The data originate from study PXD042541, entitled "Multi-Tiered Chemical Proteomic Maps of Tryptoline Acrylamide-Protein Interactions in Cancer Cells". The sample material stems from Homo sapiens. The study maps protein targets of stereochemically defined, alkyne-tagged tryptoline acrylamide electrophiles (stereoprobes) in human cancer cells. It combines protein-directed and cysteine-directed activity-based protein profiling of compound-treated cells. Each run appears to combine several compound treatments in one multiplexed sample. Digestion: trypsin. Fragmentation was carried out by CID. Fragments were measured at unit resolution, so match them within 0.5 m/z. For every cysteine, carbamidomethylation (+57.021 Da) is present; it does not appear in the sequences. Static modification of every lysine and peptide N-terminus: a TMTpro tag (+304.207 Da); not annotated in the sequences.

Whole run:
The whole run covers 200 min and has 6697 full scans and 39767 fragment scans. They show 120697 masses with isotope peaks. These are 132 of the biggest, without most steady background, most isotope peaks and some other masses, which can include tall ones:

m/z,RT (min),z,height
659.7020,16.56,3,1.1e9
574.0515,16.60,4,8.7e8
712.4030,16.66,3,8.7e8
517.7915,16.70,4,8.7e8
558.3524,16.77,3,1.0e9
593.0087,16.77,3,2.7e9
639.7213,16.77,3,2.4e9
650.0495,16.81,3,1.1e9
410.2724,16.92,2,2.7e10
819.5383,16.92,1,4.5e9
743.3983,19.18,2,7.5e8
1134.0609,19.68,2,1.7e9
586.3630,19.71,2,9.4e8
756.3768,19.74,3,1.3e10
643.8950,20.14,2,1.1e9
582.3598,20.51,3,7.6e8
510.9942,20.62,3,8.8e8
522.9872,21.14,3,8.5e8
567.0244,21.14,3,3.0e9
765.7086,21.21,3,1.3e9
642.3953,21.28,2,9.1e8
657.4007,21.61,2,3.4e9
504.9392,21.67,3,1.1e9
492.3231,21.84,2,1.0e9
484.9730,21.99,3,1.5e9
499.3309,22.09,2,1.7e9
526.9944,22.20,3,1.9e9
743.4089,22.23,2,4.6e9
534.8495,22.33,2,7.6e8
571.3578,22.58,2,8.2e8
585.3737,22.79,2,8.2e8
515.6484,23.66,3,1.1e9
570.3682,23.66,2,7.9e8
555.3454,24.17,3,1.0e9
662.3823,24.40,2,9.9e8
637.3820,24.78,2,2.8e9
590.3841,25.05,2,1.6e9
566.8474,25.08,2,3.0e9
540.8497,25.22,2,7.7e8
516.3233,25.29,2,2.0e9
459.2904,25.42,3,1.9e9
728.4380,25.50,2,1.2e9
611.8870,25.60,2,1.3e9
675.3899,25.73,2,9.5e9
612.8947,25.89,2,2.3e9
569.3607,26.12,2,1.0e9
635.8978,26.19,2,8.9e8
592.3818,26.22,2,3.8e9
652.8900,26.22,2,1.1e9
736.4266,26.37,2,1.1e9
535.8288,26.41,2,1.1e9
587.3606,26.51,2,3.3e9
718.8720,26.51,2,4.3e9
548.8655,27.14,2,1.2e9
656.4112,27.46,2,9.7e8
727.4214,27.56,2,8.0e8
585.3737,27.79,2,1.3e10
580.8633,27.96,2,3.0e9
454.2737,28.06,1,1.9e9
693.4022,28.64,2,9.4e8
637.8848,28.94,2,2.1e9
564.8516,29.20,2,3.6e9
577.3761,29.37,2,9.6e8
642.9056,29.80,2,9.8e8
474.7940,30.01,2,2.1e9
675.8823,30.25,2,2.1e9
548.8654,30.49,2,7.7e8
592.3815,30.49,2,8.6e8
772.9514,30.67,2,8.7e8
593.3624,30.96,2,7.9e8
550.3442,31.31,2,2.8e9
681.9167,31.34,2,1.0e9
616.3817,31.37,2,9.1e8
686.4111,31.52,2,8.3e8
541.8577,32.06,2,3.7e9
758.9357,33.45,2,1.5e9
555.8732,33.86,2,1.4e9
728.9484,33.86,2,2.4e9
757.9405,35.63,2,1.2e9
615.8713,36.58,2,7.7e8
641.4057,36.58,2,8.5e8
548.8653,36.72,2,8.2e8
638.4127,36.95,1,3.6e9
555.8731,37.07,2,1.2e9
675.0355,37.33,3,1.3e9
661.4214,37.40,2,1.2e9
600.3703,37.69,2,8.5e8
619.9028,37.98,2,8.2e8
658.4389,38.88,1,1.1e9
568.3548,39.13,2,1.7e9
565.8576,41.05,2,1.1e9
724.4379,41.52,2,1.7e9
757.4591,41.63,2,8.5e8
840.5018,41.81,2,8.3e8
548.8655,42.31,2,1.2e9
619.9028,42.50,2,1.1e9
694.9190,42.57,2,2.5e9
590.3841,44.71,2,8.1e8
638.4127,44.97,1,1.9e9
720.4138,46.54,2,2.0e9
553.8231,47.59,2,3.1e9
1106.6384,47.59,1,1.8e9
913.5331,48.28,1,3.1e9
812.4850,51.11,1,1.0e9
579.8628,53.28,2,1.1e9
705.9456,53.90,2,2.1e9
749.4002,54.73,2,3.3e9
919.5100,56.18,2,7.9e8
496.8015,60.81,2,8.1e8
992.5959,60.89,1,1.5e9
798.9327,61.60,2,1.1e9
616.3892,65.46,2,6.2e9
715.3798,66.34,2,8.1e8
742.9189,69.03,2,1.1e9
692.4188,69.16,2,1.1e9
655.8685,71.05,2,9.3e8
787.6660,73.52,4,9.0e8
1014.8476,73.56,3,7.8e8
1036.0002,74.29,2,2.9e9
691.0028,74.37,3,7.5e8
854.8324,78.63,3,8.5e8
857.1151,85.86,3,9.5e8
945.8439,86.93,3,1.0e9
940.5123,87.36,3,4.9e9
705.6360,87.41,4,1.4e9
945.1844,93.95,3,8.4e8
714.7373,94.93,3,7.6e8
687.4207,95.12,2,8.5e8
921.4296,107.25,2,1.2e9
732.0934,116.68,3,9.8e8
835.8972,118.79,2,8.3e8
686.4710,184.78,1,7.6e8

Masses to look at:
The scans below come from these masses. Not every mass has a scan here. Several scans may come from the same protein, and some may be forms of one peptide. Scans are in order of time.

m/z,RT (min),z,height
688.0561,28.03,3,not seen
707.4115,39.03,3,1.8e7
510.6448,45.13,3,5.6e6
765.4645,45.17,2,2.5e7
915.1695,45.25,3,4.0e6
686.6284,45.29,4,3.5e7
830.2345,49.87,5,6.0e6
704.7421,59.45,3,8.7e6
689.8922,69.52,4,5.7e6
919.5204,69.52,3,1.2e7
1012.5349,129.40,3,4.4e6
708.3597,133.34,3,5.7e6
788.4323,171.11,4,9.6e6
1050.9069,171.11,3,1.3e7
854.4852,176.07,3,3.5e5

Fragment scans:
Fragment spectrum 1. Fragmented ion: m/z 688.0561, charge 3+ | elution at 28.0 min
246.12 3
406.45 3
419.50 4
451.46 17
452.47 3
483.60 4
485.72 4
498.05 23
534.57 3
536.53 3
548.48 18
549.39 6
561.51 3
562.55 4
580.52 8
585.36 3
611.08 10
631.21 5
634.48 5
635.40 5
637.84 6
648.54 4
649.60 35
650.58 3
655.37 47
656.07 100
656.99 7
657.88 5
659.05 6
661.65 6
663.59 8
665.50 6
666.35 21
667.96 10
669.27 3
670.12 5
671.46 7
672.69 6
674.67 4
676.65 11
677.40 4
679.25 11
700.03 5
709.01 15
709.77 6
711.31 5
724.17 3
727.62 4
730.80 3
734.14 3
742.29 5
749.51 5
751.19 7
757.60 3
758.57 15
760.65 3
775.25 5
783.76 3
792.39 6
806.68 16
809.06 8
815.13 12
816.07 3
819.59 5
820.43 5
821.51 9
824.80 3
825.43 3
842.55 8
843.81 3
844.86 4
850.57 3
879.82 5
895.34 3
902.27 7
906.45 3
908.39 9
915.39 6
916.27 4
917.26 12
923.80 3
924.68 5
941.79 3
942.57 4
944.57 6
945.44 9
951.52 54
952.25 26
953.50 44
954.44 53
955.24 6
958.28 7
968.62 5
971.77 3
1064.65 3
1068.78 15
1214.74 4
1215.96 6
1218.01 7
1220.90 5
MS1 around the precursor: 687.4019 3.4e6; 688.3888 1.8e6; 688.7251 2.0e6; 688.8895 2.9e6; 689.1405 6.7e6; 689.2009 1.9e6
Ions assigned: 451.46 -> y1; 580.52 -> y2; 842.55 -> y4; 1068.78 -> y6; 815.13 -> y8^2+; 498.05 -> b3^2+; 1220.90 -> b5; 611.08 -> b5^2+; 676.65 -> b6^2+; 806.68 -> b8^2+; 452.47 -> y1 M+1
Peptide call: EQKPEMMEK (secure)
Source protein: Transcription termination factor 2 (TTF2, Q9UNY4)

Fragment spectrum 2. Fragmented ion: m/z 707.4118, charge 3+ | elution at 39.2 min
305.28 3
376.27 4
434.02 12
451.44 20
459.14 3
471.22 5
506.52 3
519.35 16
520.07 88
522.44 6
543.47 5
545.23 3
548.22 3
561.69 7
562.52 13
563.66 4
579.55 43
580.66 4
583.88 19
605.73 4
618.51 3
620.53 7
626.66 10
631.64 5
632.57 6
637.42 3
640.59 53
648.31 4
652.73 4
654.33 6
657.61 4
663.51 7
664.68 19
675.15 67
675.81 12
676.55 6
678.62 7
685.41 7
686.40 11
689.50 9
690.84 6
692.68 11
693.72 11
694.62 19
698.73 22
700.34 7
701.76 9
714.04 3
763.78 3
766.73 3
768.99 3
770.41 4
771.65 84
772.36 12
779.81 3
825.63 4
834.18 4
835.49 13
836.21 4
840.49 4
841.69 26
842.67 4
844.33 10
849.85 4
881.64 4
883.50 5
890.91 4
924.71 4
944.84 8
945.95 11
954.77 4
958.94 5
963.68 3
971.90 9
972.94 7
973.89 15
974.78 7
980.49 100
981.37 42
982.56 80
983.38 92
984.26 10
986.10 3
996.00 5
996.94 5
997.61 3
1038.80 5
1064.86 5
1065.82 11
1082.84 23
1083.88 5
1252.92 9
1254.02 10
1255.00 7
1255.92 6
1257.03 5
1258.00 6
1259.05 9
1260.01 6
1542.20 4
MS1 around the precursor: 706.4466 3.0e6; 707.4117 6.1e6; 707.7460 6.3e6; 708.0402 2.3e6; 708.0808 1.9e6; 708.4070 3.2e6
Ions assigned: 451.44 -> y1; 579.55 -> y2; 694.62 -> y3; 841.69 -> y4; 954.77 -> y5; 1082.84 -> y6; 844.33 -> y9^2+; 434.02 -> b2^2+; 1038.80 -> b4; 520.07 -> b4^2+; 583.88 -> b5^2+; 640.59 -> b6^2+; 714.04 -> b7^2+; 1542.20 -> b8; 771.65 -> b8^2+; 562.52 -> y2-NH3; 676.55 -> y3-H2O; 1065.82 -> y6-NH3; 701.76 -> p-H2O^3+; 563.66 -> y2-NH3 M+1; 580.66 -> y2 M+1; 842.67 -> y4 M+1; 1083.88 -> y6 M+1
Peptide call: EKGDQLFDQK (secure)
Source protein: Transcription termination factor 2 (TTF2, Q9UNY4)

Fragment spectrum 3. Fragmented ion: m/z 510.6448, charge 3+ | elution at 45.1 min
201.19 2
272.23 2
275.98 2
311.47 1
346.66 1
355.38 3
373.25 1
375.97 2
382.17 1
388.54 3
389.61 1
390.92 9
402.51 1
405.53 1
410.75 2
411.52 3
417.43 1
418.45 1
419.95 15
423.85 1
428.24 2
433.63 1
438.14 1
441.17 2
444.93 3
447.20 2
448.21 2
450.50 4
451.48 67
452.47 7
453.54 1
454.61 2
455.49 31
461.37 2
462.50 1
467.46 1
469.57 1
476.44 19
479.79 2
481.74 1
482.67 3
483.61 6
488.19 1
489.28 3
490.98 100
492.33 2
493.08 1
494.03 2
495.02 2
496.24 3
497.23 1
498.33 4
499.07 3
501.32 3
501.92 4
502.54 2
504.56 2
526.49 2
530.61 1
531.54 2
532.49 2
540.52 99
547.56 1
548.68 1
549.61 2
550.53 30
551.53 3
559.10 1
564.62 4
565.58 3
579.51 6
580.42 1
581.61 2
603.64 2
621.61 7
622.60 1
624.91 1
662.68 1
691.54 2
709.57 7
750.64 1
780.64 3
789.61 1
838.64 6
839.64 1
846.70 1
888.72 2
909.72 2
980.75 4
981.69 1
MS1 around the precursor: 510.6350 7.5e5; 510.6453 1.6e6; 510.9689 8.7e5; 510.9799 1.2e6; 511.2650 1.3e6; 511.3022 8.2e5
Ions assigned: 451.48 -> y1; 550.53 -> y2; 621.61 -> y3; 411.52 -> y5^2+; 709.57 -> b3; 780.64 -> b4; 390.92 -> b4^2+; 455.49 -> b5^2+; 980.75 -> b6; 490.98 -> b6^2+; 540.52 -> b7^2+; 531.54 -> b7-H2O^2+; 452.47 -> y1 M+1; 551.53 -> y2 M+1; 622.60 -> y3 M+1; 981.69 -> b6 M+1
Peptide call: YLQAEAVK (secure)
Source protein: Sentrin-specific protease 3 (SENP3, Q9H4L4)

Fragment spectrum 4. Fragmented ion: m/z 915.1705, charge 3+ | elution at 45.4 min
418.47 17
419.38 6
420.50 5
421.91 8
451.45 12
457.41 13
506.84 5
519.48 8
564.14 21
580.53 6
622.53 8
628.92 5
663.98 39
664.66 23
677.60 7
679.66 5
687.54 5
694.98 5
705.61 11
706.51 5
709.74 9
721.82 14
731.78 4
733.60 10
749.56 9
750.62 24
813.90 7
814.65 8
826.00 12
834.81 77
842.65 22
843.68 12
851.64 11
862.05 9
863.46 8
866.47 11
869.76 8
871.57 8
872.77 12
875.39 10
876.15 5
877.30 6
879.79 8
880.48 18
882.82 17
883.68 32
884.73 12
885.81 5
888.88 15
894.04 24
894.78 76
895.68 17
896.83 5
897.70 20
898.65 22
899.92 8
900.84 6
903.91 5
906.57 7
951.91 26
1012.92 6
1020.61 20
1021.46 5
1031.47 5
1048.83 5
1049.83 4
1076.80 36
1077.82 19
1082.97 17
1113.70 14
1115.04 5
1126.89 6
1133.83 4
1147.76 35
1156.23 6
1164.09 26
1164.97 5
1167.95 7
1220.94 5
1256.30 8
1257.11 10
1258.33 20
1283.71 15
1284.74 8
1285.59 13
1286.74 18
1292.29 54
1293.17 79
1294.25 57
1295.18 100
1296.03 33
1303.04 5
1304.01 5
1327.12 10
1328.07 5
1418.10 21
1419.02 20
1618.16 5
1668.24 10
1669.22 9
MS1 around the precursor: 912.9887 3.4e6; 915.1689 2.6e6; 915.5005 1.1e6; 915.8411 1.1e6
Ions assigned: 451.45 -> y1; 580.53 -> y2; 1012.92 -> y3; 1126.89 -> y4; 564.14 -> y4^2+; 1327.12 -> y6; 663.98 -> y6^2+; 721.82 -> y7^2+; 1668.24 -> y9; 834.81 -> y9^2+; 951.91 -> y11^2+; 1164.09 -> y14^2+; 418.47 -> b1; 519.48 -> b2; 705.61 -> b3; 842.65 -> b4; 421.91 -> b4^2+; 457.41 -> b5^2+; 1076.80 -> b6; 1303.04 -> b8; 709.74 -> b9^2+; 866.47 -> b12^2+; 1082.97 -> b13^2+; 687.54 -> b3-H2O; 677.60 -> a3; 814.65 -> a4; 419.38 -> b1 M+1; 706.51 -> b3 M+1; 843.68 -> b4 M+1; 1077.82 -> b6 M+1; 1304.01 -> b8 M+1; 1328.07 -> y6 M+1; 1669.22 -> y9 M+1
Peptide call: LTWHAYPEDAENKEK (secure)
Source protein: Chromobox protein homolog 5 (CBX5, P45973)

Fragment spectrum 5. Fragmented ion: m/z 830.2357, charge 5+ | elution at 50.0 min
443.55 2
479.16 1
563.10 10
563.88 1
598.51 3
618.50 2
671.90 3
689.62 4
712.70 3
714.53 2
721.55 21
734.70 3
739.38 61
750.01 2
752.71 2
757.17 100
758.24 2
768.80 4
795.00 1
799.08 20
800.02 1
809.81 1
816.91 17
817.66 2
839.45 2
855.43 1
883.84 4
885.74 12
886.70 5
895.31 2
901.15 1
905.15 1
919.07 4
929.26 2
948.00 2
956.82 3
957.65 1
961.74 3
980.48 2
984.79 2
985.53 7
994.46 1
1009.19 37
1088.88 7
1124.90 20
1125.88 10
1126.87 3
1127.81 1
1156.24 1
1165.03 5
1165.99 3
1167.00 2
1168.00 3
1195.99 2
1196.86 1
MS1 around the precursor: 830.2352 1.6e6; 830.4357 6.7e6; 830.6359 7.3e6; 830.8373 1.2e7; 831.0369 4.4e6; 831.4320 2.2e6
Ions assigned: 885.74 -> y9; 956.82 -> y10; 1124.90 -> y12; 563.10 -> y12^2+; 598.51 -> y13^2+; 714.53 -> y7-NH3; 712.70 -> b4-H2O; 886.70 -> y9 M+1; 957.65 -> y10 M+1; 1125.88 -> y12 M+1
Peptide call: SLPQGHFQERPETHSVPAPGGPAAQAAPAAPGLSLGEGR (uncertain)
Source protein: Transcription termination factor 2 (TTF2, Q9UNY4), if the peptide is right

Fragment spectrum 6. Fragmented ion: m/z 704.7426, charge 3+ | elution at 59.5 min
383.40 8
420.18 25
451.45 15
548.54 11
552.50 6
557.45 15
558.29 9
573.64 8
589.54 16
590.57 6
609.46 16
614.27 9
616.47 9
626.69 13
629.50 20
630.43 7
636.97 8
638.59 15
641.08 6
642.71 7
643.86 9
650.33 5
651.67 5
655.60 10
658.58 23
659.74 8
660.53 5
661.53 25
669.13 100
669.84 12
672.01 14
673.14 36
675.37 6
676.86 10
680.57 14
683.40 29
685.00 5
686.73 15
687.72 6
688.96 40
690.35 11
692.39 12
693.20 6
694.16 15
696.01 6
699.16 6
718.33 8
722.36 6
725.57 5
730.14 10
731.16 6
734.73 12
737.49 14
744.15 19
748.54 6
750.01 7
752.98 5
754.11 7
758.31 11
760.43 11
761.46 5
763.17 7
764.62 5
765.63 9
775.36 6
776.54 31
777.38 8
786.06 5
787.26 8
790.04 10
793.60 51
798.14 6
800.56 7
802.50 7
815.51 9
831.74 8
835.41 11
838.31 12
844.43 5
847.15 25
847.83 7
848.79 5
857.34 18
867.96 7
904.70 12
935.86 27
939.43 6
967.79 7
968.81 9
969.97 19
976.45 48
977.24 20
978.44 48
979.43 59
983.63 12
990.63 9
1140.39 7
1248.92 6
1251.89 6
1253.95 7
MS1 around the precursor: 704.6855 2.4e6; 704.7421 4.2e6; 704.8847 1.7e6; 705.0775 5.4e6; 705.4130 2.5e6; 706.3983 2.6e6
Ions assigned: 626.69 -> y5; 725.57 -> y6; 935.86 -> y8; 669.13 -> y12^2+; 847.15 -> y15^2+; 548.54 -> b2; 661.53 -> b3; 776.54 -> b4; 589.54 -> b8^2+; 744.15 -> b11^2+; 800.56 -> b12^2+; 857.34 -> b13^2+; 969.97 -> b15^2+; 609.46 -> y5-NH3; 420.18 -> b1 or y7^2+; 777.38 -> b4 M+1
Peptide call: DQLDSTGRPLVILPQR (secure)
Source protein: Transcription termination factor 2 (TTF2, Q9UNY4)

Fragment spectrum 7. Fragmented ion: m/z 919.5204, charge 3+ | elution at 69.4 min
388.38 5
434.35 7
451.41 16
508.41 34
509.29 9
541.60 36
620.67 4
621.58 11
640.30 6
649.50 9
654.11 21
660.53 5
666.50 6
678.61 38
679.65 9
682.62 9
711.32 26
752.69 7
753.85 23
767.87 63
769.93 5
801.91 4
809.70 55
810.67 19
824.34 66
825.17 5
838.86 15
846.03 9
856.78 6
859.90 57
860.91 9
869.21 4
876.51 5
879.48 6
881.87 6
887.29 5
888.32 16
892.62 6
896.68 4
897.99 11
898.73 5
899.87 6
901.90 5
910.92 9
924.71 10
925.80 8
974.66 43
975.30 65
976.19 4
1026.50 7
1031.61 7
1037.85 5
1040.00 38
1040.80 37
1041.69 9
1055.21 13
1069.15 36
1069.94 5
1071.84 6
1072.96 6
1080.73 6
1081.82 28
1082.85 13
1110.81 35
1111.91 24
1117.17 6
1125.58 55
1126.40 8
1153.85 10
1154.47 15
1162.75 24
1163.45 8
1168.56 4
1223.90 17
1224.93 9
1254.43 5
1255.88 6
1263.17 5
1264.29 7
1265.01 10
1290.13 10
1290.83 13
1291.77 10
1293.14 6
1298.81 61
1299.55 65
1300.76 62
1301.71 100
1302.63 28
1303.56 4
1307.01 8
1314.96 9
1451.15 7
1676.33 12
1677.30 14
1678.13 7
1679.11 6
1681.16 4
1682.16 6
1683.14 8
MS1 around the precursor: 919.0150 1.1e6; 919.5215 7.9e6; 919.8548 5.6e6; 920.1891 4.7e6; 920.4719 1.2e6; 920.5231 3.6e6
Ions assigned: 451.41 -> y1; 508.41 -> y2; 621.58 -> y3; 678.61 -> y4; 809.70 -> y5; 924.71 -> y6; 1110.81 -> y8; 1223.90 -> y9; 1451.15 -> y12; 838.86 -> y14^2+; 434.35 -> b1; 649.50 -> b3; 1081.82 -> b4; 541.60 -> b4^2+; 1307.01 -> b6; 654.11 -> b6^2+; 682.62 -> b7^2+; 711.32 -> b8^2+; 767.87 -> b9^2+; 824.34 -> b10^2+; 859.90 -> b11^2+; 974.66 -> b13^2+; 1125.58 -> b16^2+; 1040.00 -> y7 or b14^2+; 509.29 -> y2 M+1; 679.65 -> y4 M+1; 810.67 -> y5 M+1; 1082.85 -> b4 M+1; 1111.91 -> y8 M+1; 1224.93 -> y9 M+1
Peptide call: ESQKPQGGILADDMGLGK (secure)
Source protein: Transcription termination factor 2 (TTF2, Q9UNY4)

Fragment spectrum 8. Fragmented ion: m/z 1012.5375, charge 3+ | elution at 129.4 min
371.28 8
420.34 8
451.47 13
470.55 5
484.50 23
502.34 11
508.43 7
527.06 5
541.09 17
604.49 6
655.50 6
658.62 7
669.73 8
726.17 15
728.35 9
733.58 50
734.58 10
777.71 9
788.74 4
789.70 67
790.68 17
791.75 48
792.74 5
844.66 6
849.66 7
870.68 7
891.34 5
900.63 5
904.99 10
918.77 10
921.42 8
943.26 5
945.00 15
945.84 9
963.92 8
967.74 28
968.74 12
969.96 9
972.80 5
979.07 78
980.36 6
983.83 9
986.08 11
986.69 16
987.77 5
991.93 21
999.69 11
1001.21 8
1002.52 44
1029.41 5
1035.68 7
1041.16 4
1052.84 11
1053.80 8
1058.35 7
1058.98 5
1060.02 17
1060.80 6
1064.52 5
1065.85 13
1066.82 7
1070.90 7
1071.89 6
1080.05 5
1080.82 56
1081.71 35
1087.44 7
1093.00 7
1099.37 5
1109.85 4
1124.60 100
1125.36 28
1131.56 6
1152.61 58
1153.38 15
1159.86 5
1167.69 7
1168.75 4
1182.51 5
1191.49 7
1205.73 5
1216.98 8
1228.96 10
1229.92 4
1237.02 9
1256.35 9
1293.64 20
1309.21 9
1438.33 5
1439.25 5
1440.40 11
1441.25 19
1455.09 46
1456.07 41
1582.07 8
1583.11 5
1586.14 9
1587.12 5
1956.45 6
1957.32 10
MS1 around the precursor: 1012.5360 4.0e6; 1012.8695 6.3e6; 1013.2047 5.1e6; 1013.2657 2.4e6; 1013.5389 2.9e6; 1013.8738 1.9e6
Ions assigned: 451.47 -> y1; 789.70 -> y4; 918.77 -> y5; 1065.85 -> y6; 1228.96 -> y7; 1455.09 -> y9; 728.35 -> y9^2+; 1586.14 -> y10; 1216.98 -> y17^2+; 420.34 -> b1; 604.49 -> b3; 733.58 -> b4; 967.74 -> b6; 484.50 -> b6^2+; 1080.82 -> b7; 541.09 -> b7^2+; 669.73 -> b9^2+; 726.17 -> b10^2+; 1582.07 -> b11; 791.75 -> b11^2+; 986.08 -> b14^2+; 1237.02 -> b18^2+; 1159.86 -> b8-H2O; 1052.84 -> a7; 734.58 -> b4 M+1; 790.68 -> y4 M+1; 968.74 -> b6 M+1; 1066.82 -> y6 M+1; 1081.71 -> b7 M+1; 1229.92 -> y7 M+1; 1456.07 -> y9 M+1; 1583.11 -> b11 M+1; 1587.12 -> y10 M+1
Peptide call: DIAEPHIPCLMPEYFEPQIK (secure)
Source protein: Small ribosomal subunit protein mS39 (PTCD3, Q96EY7)

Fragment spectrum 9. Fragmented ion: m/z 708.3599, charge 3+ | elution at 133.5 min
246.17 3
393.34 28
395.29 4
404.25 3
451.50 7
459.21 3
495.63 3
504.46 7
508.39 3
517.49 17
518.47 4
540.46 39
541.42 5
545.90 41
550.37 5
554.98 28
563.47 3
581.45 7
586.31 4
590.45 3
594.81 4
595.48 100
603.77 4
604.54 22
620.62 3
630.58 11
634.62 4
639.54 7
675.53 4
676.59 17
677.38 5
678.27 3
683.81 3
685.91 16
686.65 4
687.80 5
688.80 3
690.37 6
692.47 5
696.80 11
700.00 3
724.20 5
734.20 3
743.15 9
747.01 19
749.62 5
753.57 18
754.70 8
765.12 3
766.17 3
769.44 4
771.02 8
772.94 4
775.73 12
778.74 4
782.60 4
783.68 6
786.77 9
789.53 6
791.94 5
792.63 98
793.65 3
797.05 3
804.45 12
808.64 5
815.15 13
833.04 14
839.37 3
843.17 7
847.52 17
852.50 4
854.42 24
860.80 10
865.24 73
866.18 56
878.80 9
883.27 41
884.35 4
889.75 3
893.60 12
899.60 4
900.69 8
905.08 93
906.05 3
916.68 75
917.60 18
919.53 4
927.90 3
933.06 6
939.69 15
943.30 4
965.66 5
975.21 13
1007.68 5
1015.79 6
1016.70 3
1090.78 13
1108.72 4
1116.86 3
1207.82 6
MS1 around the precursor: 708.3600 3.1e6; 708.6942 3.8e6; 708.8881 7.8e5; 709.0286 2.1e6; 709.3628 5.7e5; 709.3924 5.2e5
Ions assigned: 246.17 -> y2; 393.34 -> y3; 540.46 -> y4; 639.54 -> y5; 753.57 -> y6; 916.68 -> y7; 1015.79 -> y8; 508.39 -> y8^2+; 1116.86 -> y9; 634.62 -> b3; 749.62 -> b4; 878.80 -> b5; 1007.68 -> b6; 1108.72 -> b7; 554.98 -> b7^2+; 1207.82 -> b8; 604.54 -> b8^2+; 685.91 -> b9^2+; 743.15 -> b10^2+; 792.63 -> b11^2+; 939.69 -> b13^2+; 975.21 -> b14^2+; 545.90 -> b7-H2O^2+; 595.48 -> b8-H2O^2+; 541.42 -> y4 M+1; 754.70 -> y6 M+1; 917.60 -> y7 M+1; 1016.70 -> y8 M+1
Peptide call: LSEDEETVYNVFFAR (probable)
Source protein: Transcription termination factor 2 (TTF2, Q9UNY4)

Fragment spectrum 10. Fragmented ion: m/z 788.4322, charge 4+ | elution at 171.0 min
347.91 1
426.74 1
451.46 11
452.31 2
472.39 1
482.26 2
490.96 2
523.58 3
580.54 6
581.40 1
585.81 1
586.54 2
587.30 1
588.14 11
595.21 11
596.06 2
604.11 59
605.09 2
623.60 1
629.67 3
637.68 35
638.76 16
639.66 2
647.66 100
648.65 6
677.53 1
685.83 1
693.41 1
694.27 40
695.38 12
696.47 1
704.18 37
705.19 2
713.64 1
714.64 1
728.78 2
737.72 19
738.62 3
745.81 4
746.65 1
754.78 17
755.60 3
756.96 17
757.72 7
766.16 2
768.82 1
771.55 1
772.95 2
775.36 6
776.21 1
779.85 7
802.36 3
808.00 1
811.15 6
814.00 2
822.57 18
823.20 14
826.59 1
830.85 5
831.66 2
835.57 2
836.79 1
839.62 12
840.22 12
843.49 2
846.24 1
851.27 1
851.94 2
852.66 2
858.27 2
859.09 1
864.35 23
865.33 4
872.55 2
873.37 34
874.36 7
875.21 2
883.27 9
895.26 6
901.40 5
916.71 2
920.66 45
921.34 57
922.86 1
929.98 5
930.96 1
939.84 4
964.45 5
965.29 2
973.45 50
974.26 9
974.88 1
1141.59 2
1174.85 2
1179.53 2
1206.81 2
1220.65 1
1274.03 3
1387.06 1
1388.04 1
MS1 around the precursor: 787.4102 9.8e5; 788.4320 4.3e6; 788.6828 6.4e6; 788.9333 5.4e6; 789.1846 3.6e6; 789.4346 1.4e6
Ions assigned: 451.46 -> y1; 580.54 -> y2; 694.27 -> y3; 490.96 -> y6^2+; 604.11 -> y8^2+; 647.66 -> y9^2+; 704.18 -> y10^2+; 754.78 -> y11^2+; 811.15 -> y12^2+; 839.62 -> y13^2+; 883.27 -> y14^2+; 939.84 -> y15^2+; 588.14 -> b7^2+; 637.68 -> b8^2+; 737.72 -> b10^2+; 766.16 -> b11^2+; 822.57 -> b12^2+; 873.37 -> b13^2+; 973.45 -> b15^2+; 756.96 -> b11-H2O^2+; 920.66 -> b14-H2O^2+; 452.31 -> y1 M+1; 581.40 -> y2 M+1; 695.38 -> y3 M+1
Peptide call: QIQELEEVLSGLTLSPEQGTNEK (secure)
Source protein: Transcription termination factor 2 (TTF2, Q9UNY4)

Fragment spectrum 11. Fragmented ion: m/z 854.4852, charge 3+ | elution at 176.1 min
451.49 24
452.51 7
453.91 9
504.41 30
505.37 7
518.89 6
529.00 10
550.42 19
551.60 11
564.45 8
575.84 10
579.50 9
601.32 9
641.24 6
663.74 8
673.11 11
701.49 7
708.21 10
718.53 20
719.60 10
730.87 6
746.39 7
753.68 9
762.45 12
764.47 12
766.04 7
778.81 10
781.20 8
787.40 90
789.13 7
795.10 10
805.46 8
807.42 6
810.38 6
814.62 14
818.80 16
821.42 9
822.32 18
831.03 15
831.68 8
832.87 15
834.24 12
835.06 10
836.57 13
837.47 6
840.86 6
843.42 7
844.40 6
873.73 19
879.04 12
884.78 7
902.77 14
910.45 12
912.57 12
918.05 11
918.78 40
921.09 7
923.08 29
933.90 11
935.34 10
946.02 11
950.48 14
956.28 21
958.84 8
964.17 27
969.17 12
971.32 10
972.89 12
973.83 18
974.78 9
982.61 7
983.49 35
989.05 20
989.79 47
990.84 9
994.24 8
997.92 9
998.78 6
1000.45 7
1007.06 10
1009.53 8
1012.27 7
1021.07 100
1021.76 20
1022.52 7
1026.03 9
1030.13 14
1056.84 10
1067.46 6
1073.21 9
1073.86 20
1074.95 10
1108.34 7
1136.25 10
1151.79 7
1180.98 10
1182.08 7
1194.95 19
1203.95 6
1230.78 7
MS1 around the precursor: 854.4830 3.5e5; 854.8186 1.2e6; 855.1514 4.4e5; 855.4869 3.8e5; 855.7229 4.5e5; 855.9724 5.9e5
Ions assigned: 504.41 -> y4; 718.53 -> y6; 831.68 -> y7; 902.77 -> y8; 989.79 -> y9; 1230.78 -> y11; 873.73 -> b6; 1073.86 -> b8; 787.40 -> b12^2+; 1073.21 -> b18^2+; 701.49 -> y6-NH3; 814.62 -> y7-NH3; 1021.07 -> b17-H2O^2+; 505.37 -> y4 M+1; 719.60 -> y6 M+1; 990.84 -> y9 M+1; 1074.95 -> b8 M+1
Peptide call: GEGLVLSLEEQLSALTLSELR (probable)
Source protein: Transcription termination factor 2 (TTF2, Q9UNY4)

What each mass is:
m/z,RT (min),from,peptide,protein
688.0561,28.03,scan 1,EQKPEMMEK,TTF2
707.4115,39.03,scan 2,EKGDQLFDQK,TTF2
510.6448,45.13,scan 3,YLQAEAVK,SENP3
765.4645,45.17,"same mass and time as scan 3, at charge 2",YLQAEAVK,SENP3
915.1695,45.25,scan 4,LTWHAYPEDAENKEK,CBX5
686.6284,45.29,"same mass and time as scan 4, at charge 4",LTWHAYPEDAENKEK,CBX5
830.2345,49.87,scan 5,SLPQGHFQERPETHSVPAPGGPAAQAAPAAPGLSLGEGR (uncertain),"TTF2, if the peptide is right"
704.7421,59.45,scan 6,DQLDSTGRPLVILPQR,TTF2
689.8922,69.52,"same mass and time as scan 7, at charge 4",ESQKPQGGILADDMGLGK,TTF2
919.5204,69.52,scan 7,ESQKPQGGILADDMGLGK,TTF2
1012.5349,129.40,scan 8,DIAEPHIPCLMPEYFEPQIK,PTCD3
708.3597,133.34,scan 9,LSEDEETVYNVFFAR,TTF2
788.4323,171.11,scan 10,QIQELEEVLSGLTLSPEQGTNEK,TTF2
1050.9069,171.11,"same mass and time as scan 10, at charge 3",QIQELEEVLSGLTLSPEQGTNEK,TTF2
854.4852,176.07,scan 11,GEGLVLSLEEQLSALTLSELR,TTF2

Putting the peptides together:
- Scans 1, 2, 6, 7, 9, 10 and 11: 7 peptides of Transcription termination factor 2 (TTF2, Q9UNY4). These scans cover residues 157-166, 168-176, 446-468, 585-602, 823-838, 847-861 and 944-964 of its 1162 residues. Scan 5 may belong here too.